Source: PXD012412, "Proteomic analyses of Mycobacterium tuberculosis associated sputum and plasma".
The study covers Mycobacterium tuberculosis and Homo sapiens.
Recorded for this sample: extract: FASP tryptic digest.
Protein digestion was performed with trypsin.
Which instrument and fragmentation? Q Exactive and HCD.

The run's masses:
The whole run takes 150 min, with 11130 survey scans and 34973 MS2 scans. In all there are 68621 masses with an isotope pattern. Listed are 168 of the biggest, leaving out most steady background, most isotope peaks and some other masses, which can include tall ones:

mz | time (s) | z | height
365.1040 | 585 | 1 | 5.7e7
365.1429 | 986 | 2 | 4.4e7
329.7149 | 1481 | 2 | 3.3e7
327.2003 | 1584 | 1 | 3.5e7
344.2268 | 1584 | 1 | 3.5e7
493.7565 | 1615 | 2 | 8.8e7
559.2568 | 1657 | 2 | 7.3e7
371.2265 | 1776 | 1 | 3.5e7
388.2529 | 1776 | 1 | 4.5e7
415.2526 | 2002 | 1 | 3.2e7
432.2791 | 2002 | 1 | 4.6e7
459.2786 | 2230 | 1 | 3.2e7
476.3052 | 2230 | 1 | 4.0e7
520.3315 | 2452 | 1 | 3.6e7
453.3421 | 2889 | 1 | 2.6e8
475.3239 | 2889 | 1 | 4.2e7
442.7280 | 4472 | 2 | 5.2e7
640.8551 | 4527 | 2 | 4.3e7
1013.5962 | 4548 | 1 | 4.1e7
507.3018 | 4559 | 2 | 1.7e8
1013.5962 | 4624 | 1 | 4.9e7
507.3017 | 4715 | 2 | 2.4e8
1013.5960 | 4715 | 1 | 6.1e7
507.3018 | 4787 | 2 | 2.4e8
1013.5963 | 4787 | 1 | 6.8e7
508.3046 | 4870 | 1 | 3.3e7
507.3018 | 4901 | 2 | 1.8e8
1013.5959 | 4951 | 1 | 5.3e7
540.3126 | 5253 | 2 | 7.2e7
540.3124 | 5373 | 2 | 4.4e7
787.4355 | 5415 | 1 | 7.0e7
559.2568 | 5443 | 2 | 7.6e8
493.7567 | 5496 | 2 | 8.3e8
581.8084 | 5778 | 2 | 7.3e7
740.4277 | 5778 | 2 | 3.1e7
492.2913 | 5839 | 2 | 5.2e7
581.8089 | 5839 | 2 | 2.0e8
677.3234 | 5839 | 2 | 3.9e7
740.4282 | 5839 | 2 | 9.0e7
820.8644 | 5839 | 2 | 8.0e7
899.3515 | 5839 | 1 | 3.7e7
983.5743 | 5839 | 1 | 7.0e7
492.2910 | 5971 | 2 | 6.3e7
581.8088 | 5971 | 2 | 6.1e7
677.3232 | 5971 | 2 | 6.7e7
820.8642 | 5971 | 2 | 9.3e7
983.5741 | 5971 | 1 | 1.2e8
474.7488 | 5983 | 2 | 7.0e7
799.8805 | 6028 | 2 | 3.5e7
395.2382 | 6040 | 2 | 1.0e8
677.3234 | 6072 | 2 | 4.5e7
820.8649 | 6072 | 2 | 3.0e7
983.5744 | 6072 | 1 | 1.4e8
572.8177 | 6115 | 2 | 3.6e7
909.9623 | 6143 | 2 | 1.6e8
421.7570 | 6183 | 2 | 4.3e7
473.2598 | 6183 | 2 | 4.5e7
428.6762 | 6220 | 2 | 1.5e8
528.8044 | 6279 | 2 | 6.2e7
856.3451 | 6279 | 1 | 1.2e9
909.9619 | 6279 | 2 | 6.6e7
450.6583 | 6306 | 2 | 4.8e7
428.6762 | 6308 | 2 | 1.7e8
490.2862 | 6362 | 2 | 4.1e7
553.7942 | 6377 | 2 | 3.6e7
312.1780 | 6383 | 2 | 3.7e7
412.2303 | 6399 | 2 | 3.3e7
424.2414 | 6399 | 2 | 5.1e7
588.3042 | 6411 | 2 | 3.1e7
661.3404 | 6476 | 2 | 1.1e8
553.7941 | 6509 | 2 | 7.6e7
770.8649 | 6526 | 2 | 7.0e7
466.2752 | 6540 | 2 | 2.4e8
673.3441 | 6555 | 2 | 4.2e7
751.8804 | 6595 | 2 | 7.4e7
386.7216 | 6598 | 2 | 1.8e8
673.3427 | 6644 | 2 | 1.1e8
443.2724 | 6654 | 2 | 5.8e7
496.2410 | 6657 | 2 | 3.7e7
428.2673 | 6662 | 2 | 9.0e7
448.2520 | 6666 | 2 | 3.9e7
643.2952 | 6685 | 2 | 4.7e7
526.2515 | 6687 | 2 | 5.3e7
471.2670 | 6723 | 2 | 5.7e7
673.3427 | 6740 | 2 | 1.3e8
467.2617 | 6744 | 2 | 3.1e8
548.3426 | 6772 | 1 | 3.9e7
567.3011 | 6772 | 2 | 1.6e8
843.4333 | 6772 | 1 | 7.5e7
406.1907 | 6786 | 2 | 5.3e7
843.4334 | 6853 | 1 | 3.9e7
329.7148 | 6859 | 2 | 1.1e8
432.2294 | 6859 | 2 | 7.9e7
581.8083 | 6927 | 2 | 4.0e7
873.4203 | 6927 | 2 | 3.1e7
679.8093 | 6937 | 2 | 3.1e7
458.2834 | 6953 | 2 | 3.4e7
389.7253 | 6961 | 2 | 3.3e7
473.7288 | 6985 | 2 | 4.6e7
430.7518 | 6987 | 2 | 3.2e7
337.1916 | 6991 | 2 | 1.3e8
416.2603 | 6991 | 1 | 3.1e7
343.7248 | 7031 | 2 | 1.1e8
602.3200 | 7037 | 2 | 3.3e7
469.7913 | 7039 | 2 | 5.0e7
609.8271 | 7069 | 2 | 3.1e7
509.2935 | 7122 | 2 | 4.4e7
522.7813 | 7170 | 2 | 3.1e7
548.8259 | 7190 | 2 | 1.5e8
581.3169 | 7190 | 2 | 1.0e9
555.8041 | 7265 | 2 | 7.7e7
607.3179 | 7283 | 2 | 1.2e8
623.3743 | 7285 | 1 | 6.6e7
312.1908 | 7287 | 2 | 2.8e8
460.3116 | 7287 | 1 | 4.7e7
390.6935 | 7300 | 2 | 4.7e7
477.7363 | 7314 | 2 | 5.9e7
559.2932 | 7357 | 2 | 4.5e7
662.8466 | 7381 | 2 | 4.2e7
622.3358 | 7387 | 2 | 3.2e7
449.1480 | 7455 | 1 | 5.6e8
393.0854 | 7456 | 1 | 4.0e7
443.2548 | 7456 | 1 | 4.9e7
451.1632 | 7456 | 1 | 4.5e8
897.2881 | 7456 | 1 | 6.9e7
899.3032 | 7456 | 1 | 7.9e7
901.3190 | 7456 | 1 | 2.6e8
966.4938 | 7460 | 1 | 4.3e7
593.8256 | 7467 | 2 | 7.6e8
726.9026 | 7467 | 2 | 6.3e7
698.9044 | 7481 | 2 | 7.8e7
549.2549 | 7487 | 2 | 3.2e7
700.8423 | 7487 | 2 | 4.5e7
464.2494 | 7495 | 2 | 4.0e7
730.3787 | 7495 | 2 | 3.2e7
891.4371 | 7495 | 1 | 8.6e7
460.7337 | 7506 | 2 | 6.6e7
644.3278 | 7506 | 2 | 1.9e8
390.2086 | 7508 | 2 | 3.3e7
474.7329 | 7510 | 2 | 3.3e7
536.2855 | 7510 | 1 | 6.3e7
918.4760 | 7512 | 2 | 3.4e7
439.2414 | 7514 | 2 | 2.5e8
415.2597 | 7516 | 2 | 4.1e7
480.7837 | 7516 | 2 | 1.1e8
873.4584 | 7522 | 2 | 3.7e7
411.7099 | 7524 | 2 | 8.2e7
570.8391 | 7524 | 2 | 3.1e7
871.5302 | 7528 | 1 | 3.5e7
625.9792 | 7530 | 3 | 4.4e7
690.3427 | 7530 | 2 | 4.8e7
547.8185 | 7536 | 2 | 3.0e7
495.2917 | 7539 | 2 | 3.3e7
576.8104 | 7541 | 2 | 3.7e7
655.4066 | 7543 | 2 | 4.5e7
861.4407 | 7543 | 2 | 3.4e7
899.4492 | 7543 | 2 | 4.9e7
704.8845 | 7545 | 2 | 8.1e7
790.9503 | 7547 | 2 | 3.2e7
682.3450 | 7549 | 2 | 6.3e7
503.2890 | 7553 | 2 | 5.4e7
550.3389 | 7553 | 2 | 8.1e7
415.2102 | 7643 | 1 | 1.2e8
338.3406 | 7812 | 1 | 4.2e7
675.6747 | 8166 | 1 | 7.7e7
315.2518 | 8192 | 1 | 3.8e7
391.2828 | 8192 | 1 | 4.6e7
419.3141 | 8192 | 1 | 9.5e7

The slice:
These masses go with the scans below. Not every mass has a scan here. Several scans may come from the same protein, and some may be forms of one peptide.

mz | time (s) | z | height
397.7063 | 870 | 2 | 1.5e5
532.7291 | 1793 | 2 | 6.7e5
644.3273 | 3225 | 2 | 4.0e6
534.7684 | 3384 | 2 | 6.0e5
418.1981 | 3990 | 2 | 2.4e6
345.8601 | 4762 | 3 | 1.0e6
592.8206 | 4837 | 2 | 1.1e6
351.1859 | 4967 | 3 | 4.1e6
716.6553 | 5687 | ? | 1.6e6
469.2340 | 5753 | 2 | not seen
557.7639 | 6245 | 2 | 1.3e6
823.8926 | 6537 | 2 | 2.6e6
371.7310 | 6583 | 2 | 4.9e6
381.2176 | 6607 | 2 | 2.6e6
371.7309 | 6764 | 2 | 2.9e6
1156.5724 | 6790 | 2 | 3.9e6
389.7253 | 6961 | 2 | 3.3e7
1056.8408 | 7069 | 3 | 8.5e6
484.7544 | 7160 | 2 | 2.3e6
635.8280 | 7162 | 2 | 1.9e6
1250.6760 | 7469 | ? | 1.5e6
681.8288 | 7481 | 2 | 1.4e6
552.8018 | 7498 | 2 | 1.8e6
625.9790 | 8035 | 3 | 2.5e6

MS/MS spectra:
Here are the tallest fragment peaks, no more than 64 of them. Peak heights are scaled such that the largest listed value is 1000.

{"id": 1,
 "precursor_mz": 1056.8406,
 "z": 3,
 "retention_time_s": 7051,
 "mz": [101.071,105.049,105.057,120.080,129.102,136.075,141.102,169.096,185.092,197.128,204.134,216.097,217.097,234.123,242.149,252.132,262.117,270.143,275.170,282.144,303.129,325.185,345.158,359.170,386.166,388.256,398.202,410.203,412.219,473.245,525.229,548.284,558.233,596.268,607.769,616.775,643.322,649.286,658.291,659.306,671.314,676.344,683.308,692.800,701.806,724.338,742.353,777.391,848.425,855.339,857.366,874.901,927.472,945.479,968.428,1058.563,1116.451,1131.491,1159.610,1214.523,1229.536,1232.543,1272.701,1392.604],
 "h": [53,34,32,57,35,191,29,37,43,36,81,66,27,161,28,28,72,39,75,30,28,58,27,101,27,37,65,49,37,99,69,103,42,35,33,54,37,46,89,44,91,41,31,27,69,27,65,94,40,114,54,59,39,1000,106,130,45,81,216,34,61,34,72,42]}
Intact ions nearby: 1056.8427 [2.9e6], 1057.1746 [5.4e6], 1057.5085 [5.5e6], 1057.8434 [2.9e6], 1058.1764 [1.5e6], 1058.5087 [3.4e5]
Annotated peaks:
204.134: y2 +GK
275.170: y3 +A
388.256: y4 +L
548.284: y5 +C[Carbamidomethyl]
676.344: y6 +Q
777.391: y7 +T
848.425: y8 +A
945.479: y9 +P
473.245: y9 2+
1058.563: y10 +L
1159.610: y11 +T
1272.701: y12 +L
262.117: b2 +NF
359.170: b3 +P
671.314: b6 +PSQ
1116.451: b11
1229.536: b12 +L
1392.604: b13 +Y
129.102: y1-H2O
927.472: y9-H2O
234.123: a2
643.322: a6
141.102: PA-CO internal
169.096: PA internal
185.092: PS internal
216.097: SQ internal
242.149: QL internal
252.132: PAT-H2O internal
270.143: PAT internal
282.144: PPS internal
303.129: SSQ internal
345.158: C[Carbamidomethyl]LA internal
398.202: PATQ internal
410.203: PPSQ internal
525.229: PPSQD internal
558.233: PATQC[Carbamidomethyl] internal
596.268: PPSQDA internal
101.071: immonium Q
120.080: immonium F
136.075: immonium Y
Proposed sequence: NFPPSQDASGDLYTTSSQLTLPATQC[Carbamidomethyl]LAGK - confident
From: Immunoglobulin heavy constant alpha 1 (IGHA1, P01876)

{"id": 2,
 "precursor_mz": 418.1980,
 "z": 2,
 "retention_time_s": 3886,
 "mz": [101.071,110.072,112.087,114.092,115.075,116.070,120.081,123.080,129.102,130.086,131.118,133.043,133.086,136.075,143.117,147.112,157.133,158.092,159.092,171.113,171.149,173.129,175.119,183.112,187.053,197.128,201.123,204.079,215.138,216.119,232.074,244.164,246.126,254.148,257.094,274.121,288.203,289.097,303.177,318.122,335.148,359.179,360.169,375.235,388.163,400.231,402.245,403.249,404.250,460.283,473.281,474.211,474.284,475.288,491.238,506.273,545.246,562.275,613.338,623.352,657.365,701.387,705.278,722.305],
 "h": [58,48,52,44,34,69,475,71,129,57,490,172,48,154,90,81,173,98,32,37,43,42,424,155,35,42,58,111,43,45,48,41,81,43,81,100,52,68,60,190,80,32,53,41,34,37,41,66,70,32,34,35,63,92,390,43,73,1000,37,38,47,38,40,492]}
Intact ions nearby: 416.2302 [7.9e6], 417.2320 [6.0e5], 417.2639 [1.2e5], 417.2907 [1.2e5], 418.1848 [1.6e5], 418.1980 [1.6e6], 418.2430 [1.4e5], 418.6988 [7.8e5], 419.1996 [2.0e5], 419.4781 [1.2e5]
Annotated peaks:
175.119: y1 +R
402.245: y4 +LGG
562.275: y5 +C[Carbamidomethyl]
722.305: y6 +C[Carbamidomethyl]
274.121: b2 +LC[Carbamidomethyl]
158.092: y1-NH3
545.246: y5-NH3
705.278: y6-NH3
246.126: a2
388.163: C[Carbamidomethyl]LGG internal
112.087: immonium R-NH3
133.043: immonium C(cam)
Proposed sequence: LC[Carbamidomethyl]C[Carbamidomethyl]LGGR - likely; else LC[Carbamidomethyl]VAC[Carbamidomethyl]GR - unlikely
Another sequence also explains some of the peaks.
From: Uncharacterized protein (MT2015.1, Q8VJT4, Mycobacterium tuberculosis), if the peptide is right

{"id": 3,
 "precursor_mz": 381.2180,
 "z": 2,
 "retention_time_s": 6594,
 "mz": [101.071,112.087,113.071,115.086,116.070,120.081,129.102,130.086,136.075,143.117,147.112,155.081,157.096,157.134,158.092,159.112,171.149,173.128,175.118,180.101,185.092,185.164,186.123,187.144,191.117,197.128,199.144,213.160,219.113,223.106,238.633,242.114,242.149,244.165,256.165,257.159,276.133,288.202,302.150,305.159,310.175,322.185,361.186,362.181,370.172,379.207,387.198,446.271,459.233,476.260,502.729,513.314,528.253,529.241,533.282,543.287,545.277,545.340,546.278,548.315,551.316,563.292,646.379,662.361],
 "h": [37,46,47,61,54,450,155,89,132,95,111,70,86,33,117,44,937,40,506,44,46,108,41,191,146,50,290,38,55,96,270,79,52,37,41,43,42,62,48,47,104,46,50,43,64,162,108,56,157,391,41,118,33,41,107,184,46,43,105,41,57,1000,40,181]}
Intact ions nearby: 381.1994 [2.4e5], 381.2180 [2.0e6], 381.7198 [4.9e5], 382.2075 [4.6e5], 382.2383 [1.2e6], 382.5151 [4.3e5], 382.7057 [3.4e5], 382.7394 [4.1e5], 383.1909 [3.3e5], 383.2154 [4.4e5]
Annotated peaks:
175.118: y1 +R
322.185: y2 +F
379.207: y3 +G
476.260: y4 +P
238.633: y4 2+
563.292: y5 +S
662.361: y6 +V
199.144: b2 +VV
158.092: y1-NH3
305.159: y2-NH3
362.181: y3-NH3
459.233: y4-NH3
545.277: y5-H2O
171.149: a2
155.081: PG internal
157.096: SP-CO internal
185.092: SP internal
242.114: SPG internal
302.150: PGF internal
112.087: immonium R-NH3
120.081: immonium F
Proposed sequence: VVSPGFR - confident
From: Mucin-5AC (MUC5AC, P98088)

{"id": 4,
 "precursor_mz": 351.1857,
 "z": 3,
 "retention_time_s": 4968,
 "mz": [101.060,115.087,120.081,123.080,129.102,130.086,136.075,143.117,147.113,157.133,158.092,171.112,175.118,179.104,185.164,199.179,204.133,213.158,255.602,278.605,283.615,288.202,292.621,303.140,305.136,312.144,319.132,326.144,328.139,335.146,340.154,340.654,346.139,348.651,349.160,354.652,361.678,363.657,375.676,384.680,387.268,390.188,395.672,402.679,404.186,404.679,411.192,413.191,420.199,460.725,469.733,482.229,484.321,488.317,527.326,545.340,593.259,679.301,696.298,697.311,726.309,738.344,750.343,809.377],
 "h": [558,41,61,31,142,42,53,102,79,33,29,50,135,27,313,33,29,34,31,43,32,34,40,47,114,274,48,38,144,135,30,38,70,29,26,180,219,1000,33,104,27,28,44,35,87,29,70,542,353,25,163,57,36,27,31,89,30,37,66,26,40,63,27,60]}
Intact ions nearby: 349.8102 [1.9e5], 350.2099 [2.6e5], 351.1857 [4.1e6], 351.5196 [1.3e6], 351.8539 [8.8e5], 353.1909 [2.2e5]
Annotated peaks:
147.113: y1 +K
726.309: y6
363.657: y6 2+
420.199: y7 2+ +L
469.733: y8 2+ +V
213.158: b2 +LV
129.102: y1-H2O
130.086: y1-NH3
354.652: y6-H2O 2+
411.192: y7-H2O 2+
460.725: y8-H2O 2+
185.164: a2
Proposed sequence: LVLQIDNAK, carrying a calcium ion in place of two protons (+37.947 Da) at an undetermined site - likely
From: Keratin, type I cuticular Ha6 (KRT36, O76013) (or a close relative), a common contaminant, if the peptide is right

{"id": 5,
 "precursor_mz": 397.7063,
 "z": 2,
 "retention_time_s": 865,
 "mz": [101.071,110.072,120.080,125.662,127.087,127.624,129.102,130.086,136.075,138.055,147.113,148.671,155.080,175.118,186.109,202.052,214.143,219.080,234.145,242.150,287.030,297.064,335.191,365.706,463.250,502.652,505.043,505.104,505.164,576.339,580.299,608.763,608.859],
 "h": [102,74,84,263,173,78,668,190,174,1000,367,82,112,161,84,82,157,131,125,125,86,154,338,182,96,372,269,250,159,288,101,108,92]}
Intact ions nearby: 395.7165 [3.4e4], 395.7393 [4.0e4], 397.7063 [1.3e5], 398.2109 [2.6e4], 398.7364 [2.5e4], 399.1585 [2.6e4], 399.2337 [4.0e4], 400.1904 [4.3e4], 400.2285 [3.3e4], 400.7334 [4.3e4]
Annotated peaks:
147.113: y1 +K
234.145: y2 +S
335.191: y3 +T
463.250: y4 +Q
576.339: y5 +I
219.080: b2 +AM[Oxidation]
129.102: y1-H2O
130.086: y1-NH3
155.080: b2-CH4SO
365.706: p-CH4SO 2+
101.071: immonium Q
Proposed sequence: AM[Oxidation]IQTSK - confident
From: Keratin, type I cytoskeletal 13 (KRT13, P13646) (or a close relative), a common contaminant

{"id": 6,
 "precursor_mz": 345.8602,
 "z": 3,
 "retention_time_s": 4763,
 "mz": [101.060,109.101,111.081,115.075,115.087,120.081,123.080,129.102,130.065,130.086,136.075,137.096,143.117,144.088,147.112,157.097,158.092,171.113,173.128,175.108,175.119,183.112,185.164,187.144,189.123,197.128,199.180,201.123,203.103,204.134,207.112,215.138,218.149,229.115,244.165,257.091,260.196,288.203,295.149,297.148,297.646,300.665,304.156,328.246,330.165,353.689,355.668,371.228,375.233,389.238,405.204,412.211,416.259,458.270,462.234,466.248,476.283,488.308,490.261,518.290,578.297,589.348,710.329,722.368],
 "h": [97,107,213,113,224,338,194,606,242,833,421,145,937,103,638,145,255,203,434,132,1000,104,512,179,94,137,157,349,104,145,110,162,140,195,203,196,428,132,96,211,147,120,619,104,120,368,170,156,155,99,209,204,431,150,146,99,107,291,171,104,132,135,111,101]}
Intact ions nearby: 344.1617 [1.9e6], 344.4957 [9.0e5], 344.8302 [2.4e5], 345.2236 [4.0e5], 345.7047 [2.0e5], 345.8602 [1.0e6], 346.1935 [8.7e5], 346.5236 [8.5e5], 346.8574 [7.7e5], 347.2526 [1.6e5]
Annotated peaks:
175.119: y1 +R
710.329: y5
355.668: y5 2+
412.211: y6 2+ +L
158.092: y1-NH3
185.164: a2
518.290: p 2+
120.081: immonium F
Proposed sequence: VILVC[Carbamidomethyl]FER - likely
From: Protein unc-80 homolog (UNC80, Q8N2C7), if the peptide is right

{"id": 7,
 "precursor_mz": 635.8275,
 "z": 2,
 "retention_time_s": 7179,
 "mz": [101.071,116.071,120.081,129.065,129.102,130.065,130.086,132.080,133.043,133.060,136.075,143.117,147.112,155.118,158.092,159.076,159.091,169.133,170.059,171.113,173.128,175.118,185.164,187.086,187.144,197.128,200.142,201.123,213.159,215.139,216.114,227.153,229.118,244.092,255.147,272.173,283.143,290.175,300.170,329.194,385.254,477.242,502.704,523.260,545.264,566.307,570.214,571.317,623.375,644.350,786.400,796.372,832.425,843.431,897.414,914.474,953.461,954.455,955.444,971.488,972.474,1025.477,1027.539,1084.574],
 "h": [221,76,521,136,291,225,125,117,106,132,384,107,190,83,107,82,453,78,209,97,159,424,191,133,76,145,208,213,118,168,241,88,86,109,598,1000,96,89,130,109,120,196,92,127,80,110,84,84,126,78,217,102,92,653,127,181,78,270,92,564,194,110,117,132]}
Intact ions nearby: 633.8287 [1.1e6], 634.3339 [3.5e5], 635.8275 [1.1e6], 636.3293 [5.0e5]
Annotated peaks:
175.118: y1 +R
272.173: y2 +P
385.254: y3 +L
571.317: y4 +E[Carbamidomethyl]
786.400: y6 +SQ
843.431: y7 +G
971.488: y8 +Q
1084.574: y9 +L
300.170: b2 +WL
158.092: y1-NH3
255.147: y2-NH3
954.455: y8-NH3
477.242: y8-H2O 2+
101.071: immonium Q
159.091: immonium W
Proposed sequence: WLQGSQE[Carbamidomethyl]LPR - likely
From: Immunoglobulin heavy constant alpha 1 (IGHA1, P01876) (or a close relative), if the peptide is right

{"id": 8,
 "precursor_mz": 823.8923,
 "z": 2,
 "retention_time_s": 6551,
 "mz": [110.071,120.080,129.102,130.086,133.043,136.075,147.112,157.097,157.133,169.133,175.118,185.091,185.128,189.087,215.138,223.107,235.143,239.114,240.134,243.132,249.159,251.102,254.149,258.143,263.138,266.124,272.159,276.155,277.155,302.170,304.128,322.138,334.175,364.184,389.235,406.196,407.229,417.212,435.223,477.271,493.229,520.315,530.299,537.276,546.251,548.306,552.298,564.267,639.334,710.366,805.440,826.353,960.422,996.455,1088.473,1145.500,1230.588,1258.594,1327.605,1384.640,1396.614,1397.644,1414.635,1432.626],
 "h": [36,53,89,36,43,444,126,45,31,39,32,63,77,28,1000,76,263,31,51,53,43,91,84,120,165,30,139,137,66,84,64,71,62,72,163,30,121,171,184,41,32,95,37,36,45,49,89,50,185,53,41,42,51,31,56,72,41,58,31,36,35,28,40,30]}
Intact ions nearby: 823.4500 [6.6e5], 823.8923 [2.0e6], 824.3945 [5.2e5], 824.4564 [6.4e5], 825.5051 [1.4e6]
Annotated peaks:
215.138: y2 +PV
302.170: y3 +S
1384.640: y13
263.138: b2 +VY
334.175: b3 +A
960.422: b8
1088.473: b9 +Q
1145.500: b10 +G
1258.594: b11 +L
1327.605: b12-H2O
1414.635: b13-H2O
235.143: a2
1230.588: a11
157.097: SP-CO internal
185.091: SP internal
239.114: TH internal
240.134: GLS-H2O internal
258.143: GLS internal
266.124: HQ internal
110.071: immonium H
133.043: immonium C(cam)
136.075: immonium Y
Proposed sequence: VYAC[Carbamidomethyl]EVTHQGLSSPV - confident
From: Immunoglobulin kappa light chain (P0DOX7) (or a close relative)

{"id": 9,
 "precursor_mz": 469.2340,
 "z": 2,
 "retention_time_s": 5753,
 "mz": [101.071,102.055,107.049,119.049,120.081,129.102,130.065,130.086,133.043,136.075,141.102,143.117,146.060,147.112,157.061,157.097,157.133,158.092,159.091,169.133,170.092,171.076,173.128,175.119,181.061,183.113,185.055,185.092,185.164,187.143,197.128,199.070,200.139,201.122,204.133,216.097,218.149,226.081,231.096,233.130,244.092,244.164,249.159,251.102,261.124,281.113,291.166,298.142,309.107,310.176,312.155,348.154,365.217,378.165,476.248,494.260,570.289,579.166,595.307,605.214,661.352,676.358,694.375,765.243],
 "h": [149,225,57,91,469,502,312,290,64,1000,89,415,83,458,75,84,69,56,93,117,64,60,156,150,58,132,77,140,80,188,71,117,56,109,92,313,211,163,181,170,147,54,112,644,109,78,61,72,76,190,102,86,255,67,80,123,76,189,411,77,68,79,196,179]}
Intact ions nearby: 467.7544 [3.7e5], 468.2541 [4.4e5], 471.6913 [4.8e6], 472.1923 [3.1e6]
Annotated peaks:
147.112: y1 +K
218.149: y2 +A
365.217: y3 +F
494.260: y4 +E
595.307: y5 +T
694.375: y6 +V
244.092: b2 +NE
129.102: y1-H2O
130.086: y1-NH3
200.139: y2-H2O
201.122: y2-NH3
476.248: y4-H2O
676.358: y6-H2O
226.081: b2-H2O
216.097: a2
348.154: EFA internal
378.165: TEF internal
102.055: immonium E
120.081: immonium F
Proposed sequence: NEVTEFAK - confident
From: Albumin (ALB, P02768)

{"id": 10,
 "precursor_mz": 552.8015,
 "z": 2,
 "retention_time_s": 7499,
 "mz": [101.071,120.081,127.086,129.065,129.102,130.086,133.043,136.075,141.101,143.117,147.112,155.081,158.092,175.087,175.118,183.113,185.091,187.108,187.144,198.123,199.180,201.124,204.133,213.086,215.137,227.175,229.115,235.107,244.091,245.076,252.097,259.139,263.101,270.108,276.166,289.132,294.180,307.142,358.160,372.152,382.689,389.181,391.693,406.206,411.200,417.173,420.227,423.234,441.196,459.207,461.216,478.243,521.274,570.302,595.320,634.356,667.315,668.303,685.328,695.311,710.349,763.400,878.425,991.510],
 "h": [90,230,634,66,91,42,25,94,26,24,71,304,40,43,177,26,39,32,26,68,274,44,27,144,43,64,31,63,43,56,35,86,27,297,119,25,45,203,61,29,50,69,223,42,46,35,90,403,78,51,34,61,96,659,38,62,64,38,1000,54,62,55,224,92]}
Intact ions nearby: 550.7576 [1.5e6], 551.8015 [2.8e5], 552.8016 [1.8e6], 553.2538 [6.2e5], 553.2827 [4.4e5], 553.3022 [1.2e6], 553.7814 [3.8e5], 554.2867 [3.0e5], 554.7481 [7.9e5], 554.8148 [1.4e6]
Annotated peaks:
147.112: y1 +K
307.142: y2 +C[Carbamidomethyl]
420.227: y3 +L
521.274: y4 +T
634.356: y5 +L
763.400: y6 +E
878.425: y7 +D
991.510: y8 +L
227.175: b2 +IL
129.102: y1-H2O
130.086: y1-NH3
289.132: y2-H2O
199.180: a2
133.043: immonium C(cam)
Proposed sequence: ILDELTLC[Carbamidomethyl]K - confident
From: Keratin, type I cuticular Ha6 (KRT36, O76013) (or a close relative), a common contaminant

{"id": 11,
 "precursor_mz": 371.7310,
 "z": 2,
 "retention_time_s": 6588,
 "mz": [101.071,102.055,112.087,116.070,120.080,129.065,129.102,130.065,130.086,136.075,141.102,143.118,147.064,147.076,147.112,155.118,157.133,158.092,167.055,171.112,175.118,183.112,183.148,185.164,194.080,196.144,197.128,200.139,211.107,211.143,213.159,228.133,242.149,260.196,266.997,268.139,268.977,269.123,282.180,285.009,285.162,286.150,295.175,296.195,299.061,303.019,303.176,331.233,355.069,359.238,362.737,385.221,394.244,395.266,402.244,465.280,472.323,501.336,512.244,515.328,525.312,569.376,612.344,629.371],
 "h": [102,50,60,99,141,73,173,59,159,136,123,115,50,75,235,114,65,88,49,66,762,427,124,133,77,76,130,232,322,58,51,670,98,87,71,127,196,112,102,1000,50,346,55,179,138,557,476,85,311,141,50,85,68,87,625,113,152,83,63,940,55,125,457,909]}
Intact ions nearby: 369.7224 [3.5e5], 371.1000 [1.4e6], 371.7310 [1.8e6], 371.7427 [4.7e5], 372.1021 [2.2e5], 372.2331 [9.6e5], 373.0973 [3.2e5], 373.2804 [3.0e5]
Annotated peaks: none made
Proposed sequence: unassigned

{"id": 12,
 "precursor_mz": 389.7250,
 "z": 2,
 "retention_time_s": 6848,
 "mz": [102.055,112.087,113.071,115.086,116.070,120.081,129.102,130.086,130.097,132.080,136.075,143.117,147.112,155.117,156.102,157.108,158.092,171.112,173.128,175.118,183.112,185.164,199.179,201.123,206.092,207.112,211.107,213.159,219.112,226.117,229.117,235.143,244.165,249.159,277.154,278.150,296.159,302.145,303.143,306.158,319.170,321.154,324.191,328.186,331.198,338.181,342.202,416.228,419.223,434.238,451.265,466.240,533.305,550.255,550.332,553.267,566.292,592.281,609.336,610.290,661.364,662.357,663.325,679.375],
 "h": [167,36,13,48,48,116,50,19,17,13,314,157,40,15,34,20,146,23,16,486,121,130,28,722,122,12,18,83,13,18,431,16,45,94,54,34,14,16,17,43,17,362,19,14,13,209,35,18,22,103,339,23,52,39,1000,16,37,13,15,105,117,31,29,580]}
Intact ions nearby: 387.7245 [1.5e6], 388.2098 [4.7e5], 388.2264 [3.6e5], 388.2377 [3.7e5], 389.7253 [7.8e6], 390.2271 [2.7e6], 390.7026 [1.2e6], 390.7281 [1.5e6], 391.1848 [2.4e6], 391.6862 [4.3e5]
Annotated peaks:
116.070: y1 +P
419.223: y4 +GFV
566.292: y5 +F
679.375: y6 +L
213.159: b2 +VL
185.164: a2
120.081: immonium F
Proposed sequence: VLFGFVP - unlikely
From: Neutrophil cytosol factor 2 (NCF2, P19878), if the peptide is right

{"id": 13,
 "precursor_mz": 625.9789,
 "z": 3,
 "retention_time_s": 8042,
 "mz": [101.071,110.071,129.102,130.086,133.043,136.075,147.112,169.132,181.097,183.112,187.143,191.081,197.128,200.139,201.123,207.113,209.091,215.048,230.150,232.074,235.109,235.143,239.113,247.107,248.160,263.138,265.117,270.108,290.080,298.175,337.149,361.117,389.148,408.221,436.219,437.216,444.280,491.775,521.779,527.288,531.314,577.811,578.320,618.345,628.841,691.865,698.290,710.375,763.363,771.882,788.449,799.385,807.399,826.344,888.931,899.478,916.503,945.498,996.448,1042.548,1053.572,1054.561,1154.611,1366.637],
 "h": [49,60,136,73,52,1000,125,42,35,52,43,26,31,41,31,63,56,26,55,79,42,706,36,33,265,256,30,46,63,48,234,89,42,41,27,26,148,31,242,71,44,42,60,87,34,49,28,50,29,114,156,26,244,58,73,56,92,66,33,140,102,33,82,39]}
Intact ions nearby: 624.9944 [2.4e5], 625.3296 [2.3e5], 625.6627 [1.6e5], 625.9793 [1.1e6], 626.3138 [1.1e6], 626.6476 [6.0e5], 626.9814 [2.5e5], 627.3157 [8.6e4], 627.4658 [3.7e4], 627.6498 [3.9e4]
Against scan 8, the neutral mass is about 229.14 Da heavier. Shared peaks include scan 8's b2. Moved by the same mass: that scan's y2 to 444.280 (y4 here), y3 to 531.314 (y5 here).
Annotated peaks:
147.112: y1 +K
248.160: y2 +T
444.280: y4 +PV
531.314: y5 +S
618.345: y6 +S
788.449: y8 +GL
916.503: y9 +Q
1053.572: y10 +H
527.288: y10 2+
1154.611: y11 +T
577.811: y11 2+
691.865: y13 2+ +EV
771.882: y14 2+ +C[Carbamidomethyl]
807.399: y15 2+ +A
888.931: y16 2+ +Y
263.138: b2 +VY
129.102: y1-H2O
130.086: y1-NH3
230.150: y2-H2O
899.478: y9-NH3
763.363: y14-NH3 2+
235.143: a2
169.132: PV-CO internal
183.112: VT-H2O internal
197.128: PV internal
201.123: VT internal
232.074: AC[Carbamidomethyl] internal
239.113: TH internal
290.080: C[Carbamidomethyl]E internal
298.175: PVT internal
361.117: AC[Carbamidomethyl]E internal
389.148: C[Carbamidomethyl]EV internal
101.071: immonium Q
110.071: immonium H
133.043: immonium C(cam)
136.075: immonium Y
Proposed sequence: VYAC[Carbamidomethyl]EVTHQGLSSPVTK - confident
From: Immunoglobulin kappa light chain (P0DOX7) (or a close relative)

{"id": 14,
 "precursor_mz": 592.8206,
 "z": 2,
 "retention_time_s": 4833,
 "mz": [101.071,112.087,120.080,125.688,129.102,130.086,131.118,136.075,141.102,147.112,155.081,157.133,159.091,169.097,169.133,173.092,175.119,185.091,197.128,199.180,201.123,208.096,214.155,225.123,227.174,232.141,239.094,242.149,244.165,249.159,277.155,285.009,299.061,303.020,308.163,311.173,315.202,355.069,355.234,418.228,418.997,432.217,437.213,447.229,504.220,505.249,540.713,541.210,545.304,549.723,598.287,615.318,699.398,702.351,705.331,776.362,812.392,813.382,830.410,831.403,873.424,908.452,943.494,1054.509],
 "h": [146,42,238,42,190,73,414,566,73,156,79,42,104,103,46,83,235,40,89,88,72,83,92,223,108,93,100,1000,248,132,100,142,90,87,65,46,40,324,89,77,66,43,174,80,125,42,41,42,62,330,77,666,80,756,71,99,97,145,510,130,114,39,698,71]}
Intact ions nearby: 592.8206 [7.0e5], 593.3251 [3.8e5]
Annotated peaks:
175.119: y1 +R
447.229: y4 +GQS
615.318: y6 +PA
308.163: y6 2+
702.351: y7 +S
830.410: y8 +Q
943.494: y9 +I
242.149: b2 +LQ
355.234: b3 +I
598.287: y6-NH3
812.392: y8-H2O
813.382: y8-NH3
225.123: b2-NH3
214.155: a2
141.102: PA-CO internal
169.097: PA internal
185.091: SP internal
101.071: immonium Q
112.087: immonium R-NH3
Proposed sequence: LQIQSPAGQSR - confident
From: Cathepsin G (CTSG, P08311)

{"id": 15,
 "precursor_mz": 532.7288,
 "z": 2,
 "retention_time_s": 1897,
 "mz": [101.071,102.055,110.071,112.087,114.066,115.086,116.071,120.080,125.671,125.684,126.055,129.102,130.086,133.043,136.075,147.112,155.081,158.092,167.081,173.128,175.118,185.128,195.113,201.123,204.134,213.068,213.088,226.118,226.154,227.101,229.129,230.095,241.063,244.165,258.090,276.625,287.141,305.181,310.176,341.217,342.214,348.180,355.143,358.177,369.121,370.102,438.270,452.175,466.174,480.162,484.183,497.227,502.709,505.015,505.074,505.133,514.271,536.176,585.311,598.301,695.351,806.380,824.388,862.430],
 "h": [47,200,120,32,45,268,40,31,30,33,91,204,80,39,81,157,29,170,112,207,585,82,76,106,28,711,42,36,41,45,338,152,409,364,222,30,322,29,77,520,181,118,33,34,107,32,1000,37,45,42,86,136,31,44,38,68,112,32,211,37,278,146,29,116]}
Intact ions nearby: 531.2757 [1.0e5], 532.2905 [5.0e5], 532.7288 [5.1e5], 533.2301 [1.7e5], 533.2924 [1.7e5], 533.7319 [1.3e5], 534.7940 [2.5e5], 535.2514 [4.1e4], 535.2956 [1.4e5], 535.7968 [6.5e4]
Annotated peaks:
147.112: y1 +K
244.165: y2 +P
341.217: y3 +P
438.270: y4 +P
598.301: y5 +C[Carbamidomethyl]
695.351: y6 +P
348.180: y6 2+
824.388: y7 +E
241.063: b2 +C[Pyro-carbamidomethyl]P
370.102: b3 +E
129.102: y1-H2O
130.086: y1-NH3
226.154: y2-H2O
806.380: y7-H2O
213.068: a2
195.113: PP internal
227.101: PE internal
230.095: PC[Carbamidomethyl]-CO internal
258.090: PC[Carbamidomethyl] internal
355.143: PC[Carbamidomethyl]P internal
484.183: PEPC[Carbamidomethyl] internal
102.055: immonium E
133.043: immonium C(cam)
Proposed sequence: C[Pyro-carbamidomethyl]PEPC[Carbamidomethyl]PPPK - likely
From: Small proline-rich protein 2A (SPRR2A, P35326) (or a close relative), if the peptide is right

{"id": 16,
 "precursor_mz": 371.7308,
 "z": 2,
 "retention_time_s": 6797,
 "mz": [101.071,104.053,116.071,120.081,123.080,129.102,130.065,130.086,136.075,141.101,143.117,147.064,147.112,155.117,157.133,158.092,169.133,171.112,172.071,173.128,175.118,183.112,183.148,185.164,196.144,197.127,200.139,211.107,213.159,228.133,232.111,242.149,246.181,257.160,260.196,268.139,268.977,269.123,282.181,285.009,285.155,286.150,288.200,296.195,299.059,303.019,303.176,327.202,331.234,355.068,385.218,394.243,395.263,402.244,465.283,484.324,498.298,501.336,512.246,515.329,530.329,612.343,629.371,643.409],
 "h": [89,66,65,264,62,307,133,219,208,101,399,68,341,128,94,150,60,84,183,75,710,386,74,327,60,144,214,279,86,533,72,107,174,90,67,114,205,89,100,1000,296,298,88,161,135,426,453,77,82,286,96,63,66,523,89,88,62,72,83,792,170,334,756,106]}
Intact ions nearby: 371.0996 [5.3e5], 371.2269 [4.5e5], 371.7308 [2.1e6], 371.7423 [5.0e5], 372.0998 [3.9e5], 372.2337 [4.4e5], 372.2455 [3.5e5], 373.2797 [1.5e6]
Annotated peaks:
175.118: y1 +R
288.200: y2 +L
402.244: y4 +GG
515.329: y5 +L
228.133: b2 +QV
158.092: y1-NH3
385.218: y4-NH3
498.298: y5-NH3
211.107: b2-NH3
101.071: a1
200.139: a2
327.202: VLGG internal
Proposed sequence: QVLGGLR - unlikely; else IGGNILR - unlikely
Another sequence also explains some of the peaks.

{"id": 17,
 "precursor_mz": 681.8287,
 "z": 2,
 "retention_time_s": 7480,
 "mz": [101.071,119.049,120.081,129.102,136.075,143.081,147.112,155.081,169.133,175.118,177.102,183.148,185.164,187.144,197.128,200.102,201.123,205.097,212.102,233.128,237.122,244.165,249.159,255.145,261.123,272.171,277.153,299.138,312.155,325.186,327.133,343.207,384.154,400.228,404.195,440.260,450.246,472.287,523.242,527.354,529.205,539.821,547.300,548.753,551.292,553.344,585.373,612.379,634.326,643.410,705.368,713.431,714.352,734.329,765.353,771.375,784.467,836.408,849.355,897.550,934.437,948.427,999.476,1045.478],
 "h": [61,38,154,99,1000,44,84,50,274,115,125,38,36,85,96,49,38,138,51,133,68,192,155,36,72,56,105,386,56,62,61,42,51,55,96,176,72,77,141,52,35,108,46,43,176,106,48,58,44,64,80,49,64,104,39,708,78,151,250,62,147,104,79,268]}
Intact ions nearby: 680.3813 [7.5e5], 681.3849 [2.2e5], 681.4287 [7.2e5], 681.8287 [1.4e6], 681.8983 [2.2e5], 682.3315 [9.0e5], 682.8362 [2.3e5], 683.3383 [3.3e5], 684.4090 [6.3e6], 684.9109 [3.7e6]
Annotated peaks:
147.112: y1 +K
244.165: y2 +P
404.195: y3 +C[Carbamidomethyl]
734.329: y6 +GC[Carbamidomethyl]I
849.355: y7 +D
948.427: y8 +V
1045.478: y9 +P
523.242: y9 2+
205.097: b2 +GF
129.102: y1-H2O
177.102: a2
312.155: PVD internal
529.205: PVDGC[Carbamidomethyl] internal
120.081: immonium F
Proposed sequence: GFIPVDGC[Carbamidomethyl]IC[Carbamidomethyl]PK - confident
From: Mucin-5AC (MUC5AC, P98088)

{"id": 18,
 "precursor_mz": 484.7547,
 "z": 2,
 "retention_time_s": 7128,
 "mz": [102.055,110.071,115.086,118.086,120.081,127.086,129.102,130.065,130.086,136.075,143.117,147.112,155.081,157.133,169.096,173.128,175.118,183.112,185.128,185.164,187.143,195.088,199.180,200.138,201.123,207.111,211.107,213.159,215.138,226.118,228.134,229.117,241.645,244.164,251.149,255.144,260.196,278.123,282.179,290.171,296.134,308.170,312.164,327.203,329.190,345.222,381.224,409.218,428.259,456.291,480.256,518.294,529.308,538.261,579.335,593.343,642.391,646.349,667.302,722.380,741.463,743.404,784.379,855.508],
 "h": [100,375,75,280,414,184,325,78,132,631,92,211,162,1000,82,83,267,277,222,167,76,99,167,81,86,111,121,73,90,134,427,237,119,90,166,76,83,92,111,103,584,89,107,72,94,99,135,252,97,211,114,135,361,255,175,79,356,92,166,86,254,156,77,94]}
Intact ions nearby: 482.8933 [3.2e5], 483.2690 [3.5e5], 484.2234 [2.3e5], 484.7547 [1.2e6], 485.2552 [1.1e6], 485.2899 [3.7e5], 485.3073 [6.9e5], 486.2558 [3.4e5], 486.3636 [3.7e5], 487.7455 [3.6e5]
Annotated peaks:
118.086: y1 +V
784.379: y7
185.128: b2 +AL
480.256: b5 +TGH
593.343: b6 +L
722.380: b7 +E
229.117: y2-H2O
157.133: a2
278.123: TGH-H2O internal
296.134: TGH internal
308.170: GHL internal
409.218: LTGH internal
102.055: immonium E
110.071: immonium H
Proposed sequence: ALTGHLEEV - likely
From: Annexin A1 (ANXA1, P04083), if the peptide is right

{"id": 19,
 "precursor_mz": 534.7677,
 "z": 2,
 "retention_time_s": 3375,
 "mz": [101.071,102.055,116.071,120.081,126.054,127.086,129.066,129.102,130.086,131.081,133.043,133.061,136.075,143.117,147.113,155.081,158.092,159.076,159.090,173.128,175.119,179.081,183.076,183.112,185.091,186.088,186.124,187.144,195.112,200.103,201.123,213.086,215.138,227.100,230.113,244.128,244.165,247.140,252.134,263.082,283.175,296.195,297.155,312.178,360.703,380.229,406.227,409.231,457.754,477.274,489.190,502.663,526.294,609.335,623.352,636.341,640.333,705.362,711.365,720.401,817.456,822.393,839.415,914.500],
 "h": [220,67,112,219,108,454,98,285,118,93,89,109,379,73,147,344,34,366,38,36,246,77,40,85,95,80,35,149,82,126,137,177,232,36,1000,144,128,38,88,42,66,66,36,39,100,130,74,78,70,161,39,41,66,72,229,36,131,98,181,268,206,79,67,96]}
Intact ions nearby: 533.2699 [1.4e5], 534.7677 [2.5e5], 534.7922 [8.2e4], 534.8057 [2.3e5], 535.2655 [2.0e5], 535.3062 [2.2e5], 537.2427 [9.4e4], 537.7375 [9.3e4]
Annotated peaks:
147.113: y1 +K
406.227: y4 +STA
477.274: y5 +A
640.333: y6 +Y
711.365: y7 +A
839.415: y8 +Q
159.076: b2 +TG
230.113: b3 +A
129.102: y1-H2O
130.086: y1-NH3
201.123: y2-NH3
822.393: y8-NH3
131.081: a2
101.071: immonium Q
136.075: immonium Y
Proposed sequence: TGAQAYASTAK - confident
From: Interferon-induced transmembrane protein 2 (IFITM2, Q01629) (or a close relative)

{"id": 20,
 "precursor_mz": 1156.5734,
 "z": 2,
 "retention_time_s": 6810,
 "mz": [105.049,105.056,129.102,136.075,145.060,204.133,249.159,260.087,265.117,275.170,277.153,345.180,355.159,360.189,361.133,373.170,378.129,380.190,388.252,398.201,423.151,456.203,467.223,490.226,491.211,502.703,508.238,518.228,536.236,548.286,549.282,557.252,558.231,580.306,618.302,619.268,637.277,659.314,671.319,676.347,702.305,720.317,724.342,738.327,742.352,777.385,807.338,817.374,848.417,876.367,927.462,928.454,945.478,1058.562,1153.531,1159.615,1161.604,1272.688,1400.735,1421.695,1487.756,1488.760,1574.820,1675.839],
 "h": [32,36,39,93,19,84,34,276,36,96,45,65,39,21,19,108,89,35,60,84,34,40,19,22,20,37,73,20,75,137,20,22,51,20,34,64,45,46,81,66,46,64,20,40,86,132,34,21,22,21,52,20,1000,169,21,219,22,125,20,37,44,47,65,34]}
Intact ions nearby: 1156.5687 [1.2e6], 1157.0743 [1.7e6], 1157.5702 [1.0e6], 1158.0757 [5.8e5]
Against scan 1, this peptide measures about 856.37 Da lighter. Recurring here: that scan's y5, y6, y7, y8, y9, y10, y11 and y12. Moved by the same mass: scan 1's b11 to 260.087 (b3 here), b12 to 373.170 (b4 here), b13 to 536.236 (b5 here).
Annotated peaks:
204.133: y2 +GK
275.170: y3 +A
388.252: y4 +L
548.286: y5 +C[Carbamidomethyl]
676.347: y6 +Q
777.385: y7 +T
848.417: y8 +A
945.478: y9 +P
1058.562: y10 +L
1159.615: y11 +T
580.306: y11 2+
1272.688: y12 +L
1400.735: y13 +Q
1574.820: y15 +SS
1675.839: y16 +T
145.060: b2 +SG
260.087: b3 +D
373.170: b4 +L
536.236: b5 +Y
637.277: b6 +T
738.327: b7 +T
1153.531: b11
129.102: y1-H2O
659.314: y6-NH3
927.462: y9-H2O
928.454: y9-NH3
355.159: b4-H2O
518.228: b5-H2O
619.268: b6-H2O
720.317: b7-H2O
807.338: b8-H2O
508.238: a5
249.159: LY-CO internal
265.117: YT internal
277.153: LY internal
398.201: PATQ internal
558.231: PATQC[Carbamidomethyl] internal
671.319: PATQC[Carbamidomethyl]L internal
136.075: immonium Y
Proposed sequence: SGDLYTTSSQLTLPATQC[Carbamidomethyl]LAGK - confident
From: Immunoglobulin heavy constant alpha 1 (IGHA1, P01876)

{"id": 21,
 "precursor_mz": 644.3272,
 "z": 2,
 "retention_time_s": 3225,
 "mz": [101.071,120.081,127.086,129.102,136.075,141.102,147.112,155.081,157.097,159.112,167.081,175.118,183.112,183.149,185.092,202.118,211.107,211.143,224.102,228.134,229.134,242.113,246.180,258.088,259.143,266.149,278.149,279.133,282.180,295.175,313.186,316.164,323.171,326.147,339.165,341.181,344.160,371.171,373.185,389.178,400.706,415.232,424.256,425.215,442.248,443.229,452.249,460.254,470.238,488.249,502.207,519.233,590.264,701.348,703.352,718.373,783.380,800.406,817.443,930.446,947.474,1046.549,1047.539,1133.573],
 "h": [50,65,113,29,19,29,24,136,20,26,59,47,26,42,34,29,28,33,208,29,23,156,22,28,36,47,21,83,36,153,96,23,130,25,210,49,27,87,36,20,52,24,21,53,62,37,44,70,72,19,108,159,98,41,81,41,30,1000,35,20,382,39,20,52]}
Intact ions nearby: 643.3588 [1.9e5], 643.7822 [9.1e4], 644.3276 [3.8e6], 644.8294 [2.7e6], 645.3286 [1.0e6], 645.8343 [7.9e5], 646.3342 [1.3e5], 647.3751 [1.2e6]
Annotated peaks:
175.118: y1 +R
519.233: y4 +PC[Carbamidomethyl]S
590.264: y5 +A
703.352: y6 +L
800.406: y7 +P
400.706: y7 2+
947.474: y8 +F
1046.549: y9 +V
1133.573: y10 +S
155.081: b2 +GP
242.113: b3 +S
341.181: b4 +V
488.249: b5 +F
502.207: y4-NH3
783.380: y7-NH3
930.446: y8-NH3
224.102: b3-H2O
323.171: b4-H2O
470.238: b5-H2O
127.086: a2
313.186: a4
460.254: a5
157.097: PS-CO internal
167.081: PS-H2O internal
183.149: PL-CO internal
185.092: PS internal
211.143: PL internal
258.088: PC[Carbamidomethyl] internal
282.180: PLA internal
120.081: immonium F
Proposed sequence: GPSVFPLAPC[Carbamidomethyl]SR - confident
From: Immunoglobulin heavy constant gamma 3 (IGHG3, P01860) (or a close relative)

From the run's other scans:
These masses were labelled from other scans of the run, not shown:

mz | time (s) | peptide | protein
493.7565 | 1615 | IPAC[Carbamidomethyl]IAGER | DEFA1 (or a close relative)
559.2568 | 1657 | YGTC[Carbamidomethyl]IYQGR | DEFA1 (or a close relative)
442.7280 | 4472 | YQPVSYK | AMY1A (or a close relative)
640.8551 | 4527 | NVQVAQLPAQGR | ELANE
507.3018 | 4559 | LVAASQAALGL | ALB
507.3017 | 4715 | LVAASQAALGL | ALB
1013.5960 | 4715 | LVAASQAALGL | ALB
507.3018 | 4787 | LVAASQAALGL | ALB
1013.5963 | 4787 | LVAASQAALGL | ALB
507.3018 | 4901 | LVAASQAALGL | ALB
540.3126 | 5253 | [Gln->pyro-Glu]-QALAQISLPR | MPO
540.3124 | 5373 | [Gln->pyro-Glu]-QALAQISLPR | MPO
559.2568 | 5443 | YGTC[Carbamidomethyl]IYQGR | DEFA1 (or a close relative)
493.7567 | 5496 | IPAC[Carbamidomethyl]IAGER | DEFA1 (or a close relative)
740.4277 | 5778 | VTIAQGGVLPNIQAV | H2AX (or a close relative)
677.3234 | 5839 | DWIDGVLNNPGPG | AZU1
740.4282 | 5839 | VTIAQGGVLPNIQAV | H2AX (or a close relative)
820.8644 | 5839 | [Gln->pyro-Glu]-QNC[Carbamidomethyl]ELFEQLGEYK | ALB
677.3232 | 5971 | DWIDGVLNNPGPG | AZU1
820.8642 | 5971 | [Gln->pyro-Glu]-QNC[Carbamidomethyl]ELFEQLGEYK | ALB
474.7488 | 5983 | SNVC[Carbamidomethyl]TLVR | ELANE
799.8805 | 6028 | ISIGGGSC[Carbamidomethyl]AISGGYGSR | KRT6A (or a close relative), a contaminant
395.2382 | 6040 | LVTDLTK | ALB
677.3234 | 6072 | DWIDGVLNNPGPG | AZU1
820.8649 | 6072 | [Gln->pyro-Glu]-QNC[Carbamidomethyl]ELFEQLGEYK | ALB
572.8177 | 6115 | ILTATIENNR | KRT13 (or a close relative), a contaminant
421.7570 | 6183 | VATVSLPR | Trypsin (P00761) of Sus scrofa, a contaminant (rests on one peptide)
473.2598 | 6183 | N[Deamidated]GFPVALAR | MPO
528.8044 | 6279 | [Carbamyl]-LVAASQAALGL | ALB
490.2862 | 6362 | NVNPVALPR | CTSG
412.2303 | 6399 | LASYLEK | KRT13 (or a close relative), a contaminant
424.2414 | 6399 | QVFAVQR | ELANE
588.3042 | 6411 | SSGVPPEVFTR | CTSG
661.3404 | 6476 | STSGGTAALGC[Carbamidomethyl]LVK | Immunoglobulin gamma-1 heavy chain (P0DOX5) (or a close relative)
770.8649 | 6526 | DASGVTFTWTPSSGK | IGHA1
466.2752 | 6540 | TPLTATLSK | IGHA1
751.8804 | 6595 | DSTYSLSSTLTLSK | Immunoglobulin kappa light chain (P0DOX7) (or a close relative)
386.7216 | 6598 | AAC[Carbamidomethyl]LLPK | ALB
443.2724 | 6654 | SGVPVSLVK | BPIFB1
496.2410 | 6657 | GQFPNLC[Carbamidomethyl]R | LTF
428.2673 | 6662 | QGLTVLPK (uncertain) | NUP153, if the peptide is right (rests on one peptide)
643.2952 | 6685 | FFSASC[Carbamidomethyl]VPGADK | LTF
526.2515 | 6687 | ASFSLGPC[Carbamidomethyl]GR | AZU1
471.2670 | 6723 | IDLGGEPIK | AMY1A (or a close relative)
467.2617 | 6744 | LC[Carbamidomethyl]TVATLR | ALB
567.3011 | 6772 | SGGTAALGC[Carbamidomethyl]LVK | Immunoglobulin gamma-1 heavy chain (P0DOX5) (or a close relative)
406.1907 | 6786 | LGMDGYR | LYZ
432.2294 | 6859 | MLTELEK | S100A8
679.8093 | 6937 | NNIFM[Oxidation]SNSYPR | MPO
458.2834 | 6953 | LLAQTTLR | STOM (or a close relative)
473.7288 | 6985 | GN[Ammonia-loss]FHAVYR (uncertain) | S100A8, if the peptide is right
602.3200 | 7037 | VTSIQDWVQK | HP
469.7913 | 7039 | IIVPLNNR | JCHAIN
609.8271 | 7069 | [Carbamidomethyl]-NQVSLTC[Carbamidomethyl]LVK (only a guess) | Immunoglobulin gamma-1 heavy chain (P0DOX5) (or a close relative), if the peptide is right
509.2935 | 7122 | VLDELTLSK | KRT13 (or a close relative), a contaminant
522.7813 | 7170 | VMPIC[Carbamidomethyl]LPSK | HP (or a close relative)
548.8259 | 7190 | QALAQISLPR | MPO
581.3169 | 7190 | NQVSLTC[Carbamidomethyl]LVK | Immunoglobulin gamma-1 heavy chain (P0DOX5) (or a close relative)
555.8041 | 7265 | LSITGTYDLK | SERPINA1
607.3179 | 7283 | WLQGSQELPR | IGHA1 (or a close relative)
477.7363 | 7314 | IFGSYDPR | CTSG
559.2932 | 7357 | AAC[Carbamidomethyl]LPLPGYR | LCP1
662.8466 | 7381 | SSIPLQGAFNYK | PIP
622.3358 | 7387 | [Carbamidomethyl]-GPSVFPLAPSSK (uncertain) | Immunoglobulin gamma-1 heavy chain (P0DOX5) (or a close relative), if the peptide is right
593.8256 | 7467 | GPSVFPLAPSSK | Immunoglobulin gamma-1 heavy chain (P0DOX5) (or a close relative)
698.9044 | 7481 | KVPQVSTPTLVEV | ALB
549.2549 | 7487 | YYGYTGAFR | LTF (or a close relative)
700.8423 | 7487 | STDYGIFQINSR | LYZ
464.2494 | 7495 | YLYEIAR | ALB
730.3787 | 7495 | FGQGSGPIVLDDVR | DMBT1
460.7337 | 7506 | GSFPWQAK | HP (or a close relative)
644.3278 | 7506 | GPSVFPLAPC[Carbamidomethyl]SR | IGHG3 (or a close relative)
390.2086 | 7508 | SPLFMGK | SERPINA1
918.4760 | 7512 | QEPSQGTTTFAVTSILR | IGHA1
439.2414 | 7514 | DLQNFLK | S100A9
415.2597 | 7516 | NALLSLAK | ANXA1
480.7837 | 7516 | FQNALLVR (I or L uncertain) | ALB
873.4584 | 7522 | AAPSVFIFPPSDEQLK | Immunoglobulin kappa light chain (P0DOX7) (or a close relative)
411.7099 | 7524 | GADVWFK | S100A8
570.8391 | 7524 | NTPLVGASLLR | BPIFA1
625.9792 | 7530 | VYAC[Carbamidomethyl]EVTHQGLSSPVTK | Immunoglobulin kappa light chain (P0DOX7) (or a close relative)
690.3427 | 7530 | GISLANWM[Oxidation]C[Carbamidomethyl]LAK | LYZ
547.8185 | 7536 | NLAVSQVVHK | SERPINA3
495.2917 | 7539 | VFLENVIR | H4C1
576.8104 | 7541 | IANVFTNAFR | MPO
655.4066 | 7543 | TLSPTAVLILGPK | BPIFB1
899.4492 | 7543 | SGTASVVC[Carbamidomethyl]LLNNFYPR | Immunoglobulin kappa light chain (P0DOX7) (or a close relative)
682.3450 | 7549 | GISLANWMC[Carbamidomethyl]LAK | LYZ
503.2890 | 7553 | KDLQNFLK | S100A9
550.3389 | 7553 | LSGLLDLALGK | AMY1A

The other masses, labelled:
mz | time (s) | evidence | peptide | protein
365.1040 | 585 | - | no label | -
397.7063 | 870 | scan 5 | AM[Oxidation]IQTSK | KRT13 (or a close relative), a contaminant
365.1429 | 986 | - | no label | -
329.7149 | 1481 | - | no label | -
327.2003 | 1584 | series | likely an ethoxylated polymer, one of a series with steps of C2H4O | -
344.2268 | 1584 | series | likely an ethoxylated polymer, one of a series with steps of C2H4O | -
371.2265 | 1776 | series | likely an ethoxylated polymer, one of a series with steps of C2H4O | -
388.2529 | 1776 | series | likely an ethoxylated polymer, one of a series with steps of C2H4O | -
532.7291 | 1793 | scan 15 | C[Pyro-carbamidomethyl]PEPC[Carbamidomethyl]PPPK (uncertain) | SPRR2A (or a close relative), if the peptide is right
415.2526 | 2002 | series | likely an ethoxylated polymer, one of a series with steps of C2H4O | -
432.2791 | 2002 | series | likely an ethoxylated polymer, one of a series with steps of C2H4O | -
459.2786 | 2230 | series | likely an ethoxylated polymer, one of a series with steps of C2H4O | -
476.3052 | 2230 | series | likely an ethoxylated polymer, one of a series with steps of C2H4O | -
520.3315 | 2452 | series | likely an ethoxylated polymer, one of a series with steps of C2H4O | -
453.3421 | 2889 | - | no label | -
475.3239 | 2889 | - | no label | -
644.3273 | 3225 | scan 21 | GPSVFPLAPC[Carbamidomethyl]SR | IGHG3 (or a close relative)
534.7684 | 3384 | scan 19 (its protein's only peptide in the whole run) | TGAQAYASTAK | IFITM2 (or a close relative) (rests on one peptide)
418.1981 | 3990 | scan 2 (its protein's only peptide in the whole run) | LC[Carbamidomethyl]C[Carbamidomethyl]LGGR (uncertain) | Uncharacterized protein (Q8VJT4), if the peptide is right (rests on one peptide)
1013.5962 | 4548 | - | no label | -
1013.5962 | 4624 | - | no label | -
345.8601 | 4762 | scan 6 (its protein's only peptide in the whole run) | VILVC[Carbamidomethyl]FER (uncertain) | UNC80, if the peptide is right (rests on one peptide)
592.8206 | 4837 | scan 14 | LQIQSPAGQSR | CTSG
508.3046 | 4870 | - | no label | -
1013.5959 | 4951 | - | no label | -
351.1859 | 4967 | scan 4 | LVLQIDNAK + a calcium ion in place of two protons (+37.947 Da) (site open) (uncertain) | KRT36 (or a close relative), a contaminant, if the peptide is right
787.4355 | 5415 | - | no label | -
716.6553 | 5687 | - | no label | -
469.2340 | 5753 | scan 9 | NEVTEFAK | ALB
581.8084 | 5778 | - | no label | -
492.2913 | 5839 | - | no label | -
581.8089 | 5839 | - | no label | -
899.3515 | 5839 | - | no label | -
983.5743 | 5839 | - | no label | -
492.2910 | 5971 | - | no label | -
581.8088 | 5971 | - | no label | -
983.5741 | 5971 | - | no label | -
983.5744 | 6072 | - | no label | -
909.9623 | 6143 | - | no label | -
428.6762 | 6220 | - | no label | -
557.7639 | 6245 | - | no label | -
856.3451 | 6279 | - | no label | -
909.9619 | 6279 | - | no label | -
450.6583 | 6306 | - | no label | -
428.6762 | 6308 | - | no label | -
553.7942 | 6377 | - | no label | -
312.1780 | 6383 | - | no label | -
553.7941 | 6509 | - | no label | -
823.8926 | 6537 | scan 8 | VYAC[Carbamidomethyl]EVTHQGLSSPV | Immunoglobulin kappa light chain (P0DOX7) (or a close relative)
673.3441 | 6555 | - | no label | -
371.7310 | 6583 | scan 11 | no label | -
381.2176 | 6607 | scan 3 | VVSPGFR | MUC5AC
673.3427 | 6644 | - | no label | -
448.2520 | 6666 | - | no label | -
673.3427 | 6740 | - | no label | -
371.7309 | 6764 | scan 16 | QVLGGLR (only a guess) | -
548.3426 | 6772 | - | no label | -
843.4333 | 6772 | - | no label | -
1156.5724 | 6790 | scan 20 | SGDLYTTSSQLTLPATQC[Carbamidomethyl]LAGK | IGHA1
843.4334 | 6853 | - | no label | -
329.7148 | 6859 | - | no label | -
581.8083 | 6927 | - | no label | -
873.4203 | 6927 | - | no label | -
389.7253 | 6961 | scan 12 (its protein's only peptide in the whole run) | VLFGFVP (only a guess) | NCF2, if the peptide is right (rests on one peptide)
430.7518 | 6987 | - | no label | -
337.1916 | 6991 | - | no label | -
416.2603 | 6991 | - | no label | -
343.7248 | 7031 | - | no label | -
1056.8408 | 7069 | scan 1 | NFPPSQDASGDLYTTSSQLTLPATQC[Carbamidomethyl]LAGK | IGHA1
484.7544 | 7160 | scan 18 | ALTGHLEEV (uncertain) | ANXA1, if the peptide is right
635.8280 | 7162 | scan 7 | WLQGSQE[Carbamidomethyl]LPR (uncertain) | IGHA1 (or a close relative), if the peptide is right
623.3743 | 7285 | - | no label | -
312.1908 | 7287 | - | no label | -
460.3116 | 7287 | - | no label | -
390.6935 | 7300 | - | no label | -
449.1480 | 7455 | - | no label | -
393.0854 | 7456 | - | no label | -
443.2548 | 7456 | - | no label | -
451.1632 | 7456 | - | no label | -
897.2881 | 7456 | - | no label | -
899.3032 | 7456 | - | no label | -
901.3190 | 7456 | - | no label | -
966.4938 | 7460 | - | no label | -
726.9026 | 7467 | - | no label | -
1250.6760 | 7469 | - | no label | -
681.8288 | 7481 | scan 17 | GFIPVDGC[Carbamidomethyl]IC[Carbamidomethyl]PK | MUC5AC
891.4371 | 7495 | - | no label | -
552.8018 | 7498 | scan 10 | ILDELTLC[Carbamidomethyl]K | KRT36 (or a close relative), a contaminant
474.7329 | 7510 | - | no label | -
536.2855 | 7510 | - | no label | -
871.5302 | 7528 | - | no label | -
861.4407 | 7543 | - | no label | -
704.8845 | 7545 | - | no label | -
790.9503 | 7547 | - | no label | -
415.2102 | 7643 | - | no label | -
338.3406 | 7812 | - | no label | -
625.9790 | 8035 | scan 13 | VYAC[Carbamidomethyl]EVTHQGLSSPVTK | Immunoglobulin kappa light chain (P0DOX7) (or a close relative)
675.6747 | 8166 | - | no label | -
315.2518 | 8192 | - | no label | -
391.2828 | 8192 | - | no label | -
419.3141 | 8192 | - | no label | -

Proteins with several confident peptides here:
- Scans 1 and 20: 2 peptides of Immunoglobulin heavy constant alpha 1 (IGHA1, P01876). These scans cover residues 52-81 of its 398 residues. Scan 7 may belong here too.
- Scans 3 and 17: 2 peptides of Mucin-5AC (MUC5AC, P98088). These scans cover residues 734-745 and 5009-5015 of its 5654 residues.
- Scans 8 and 13: 2 peptides of Immunoglobulin kappa light chain (P0DOX7). These scans cover residues 191-207 of its 214 residues. Each could also come from a close relative.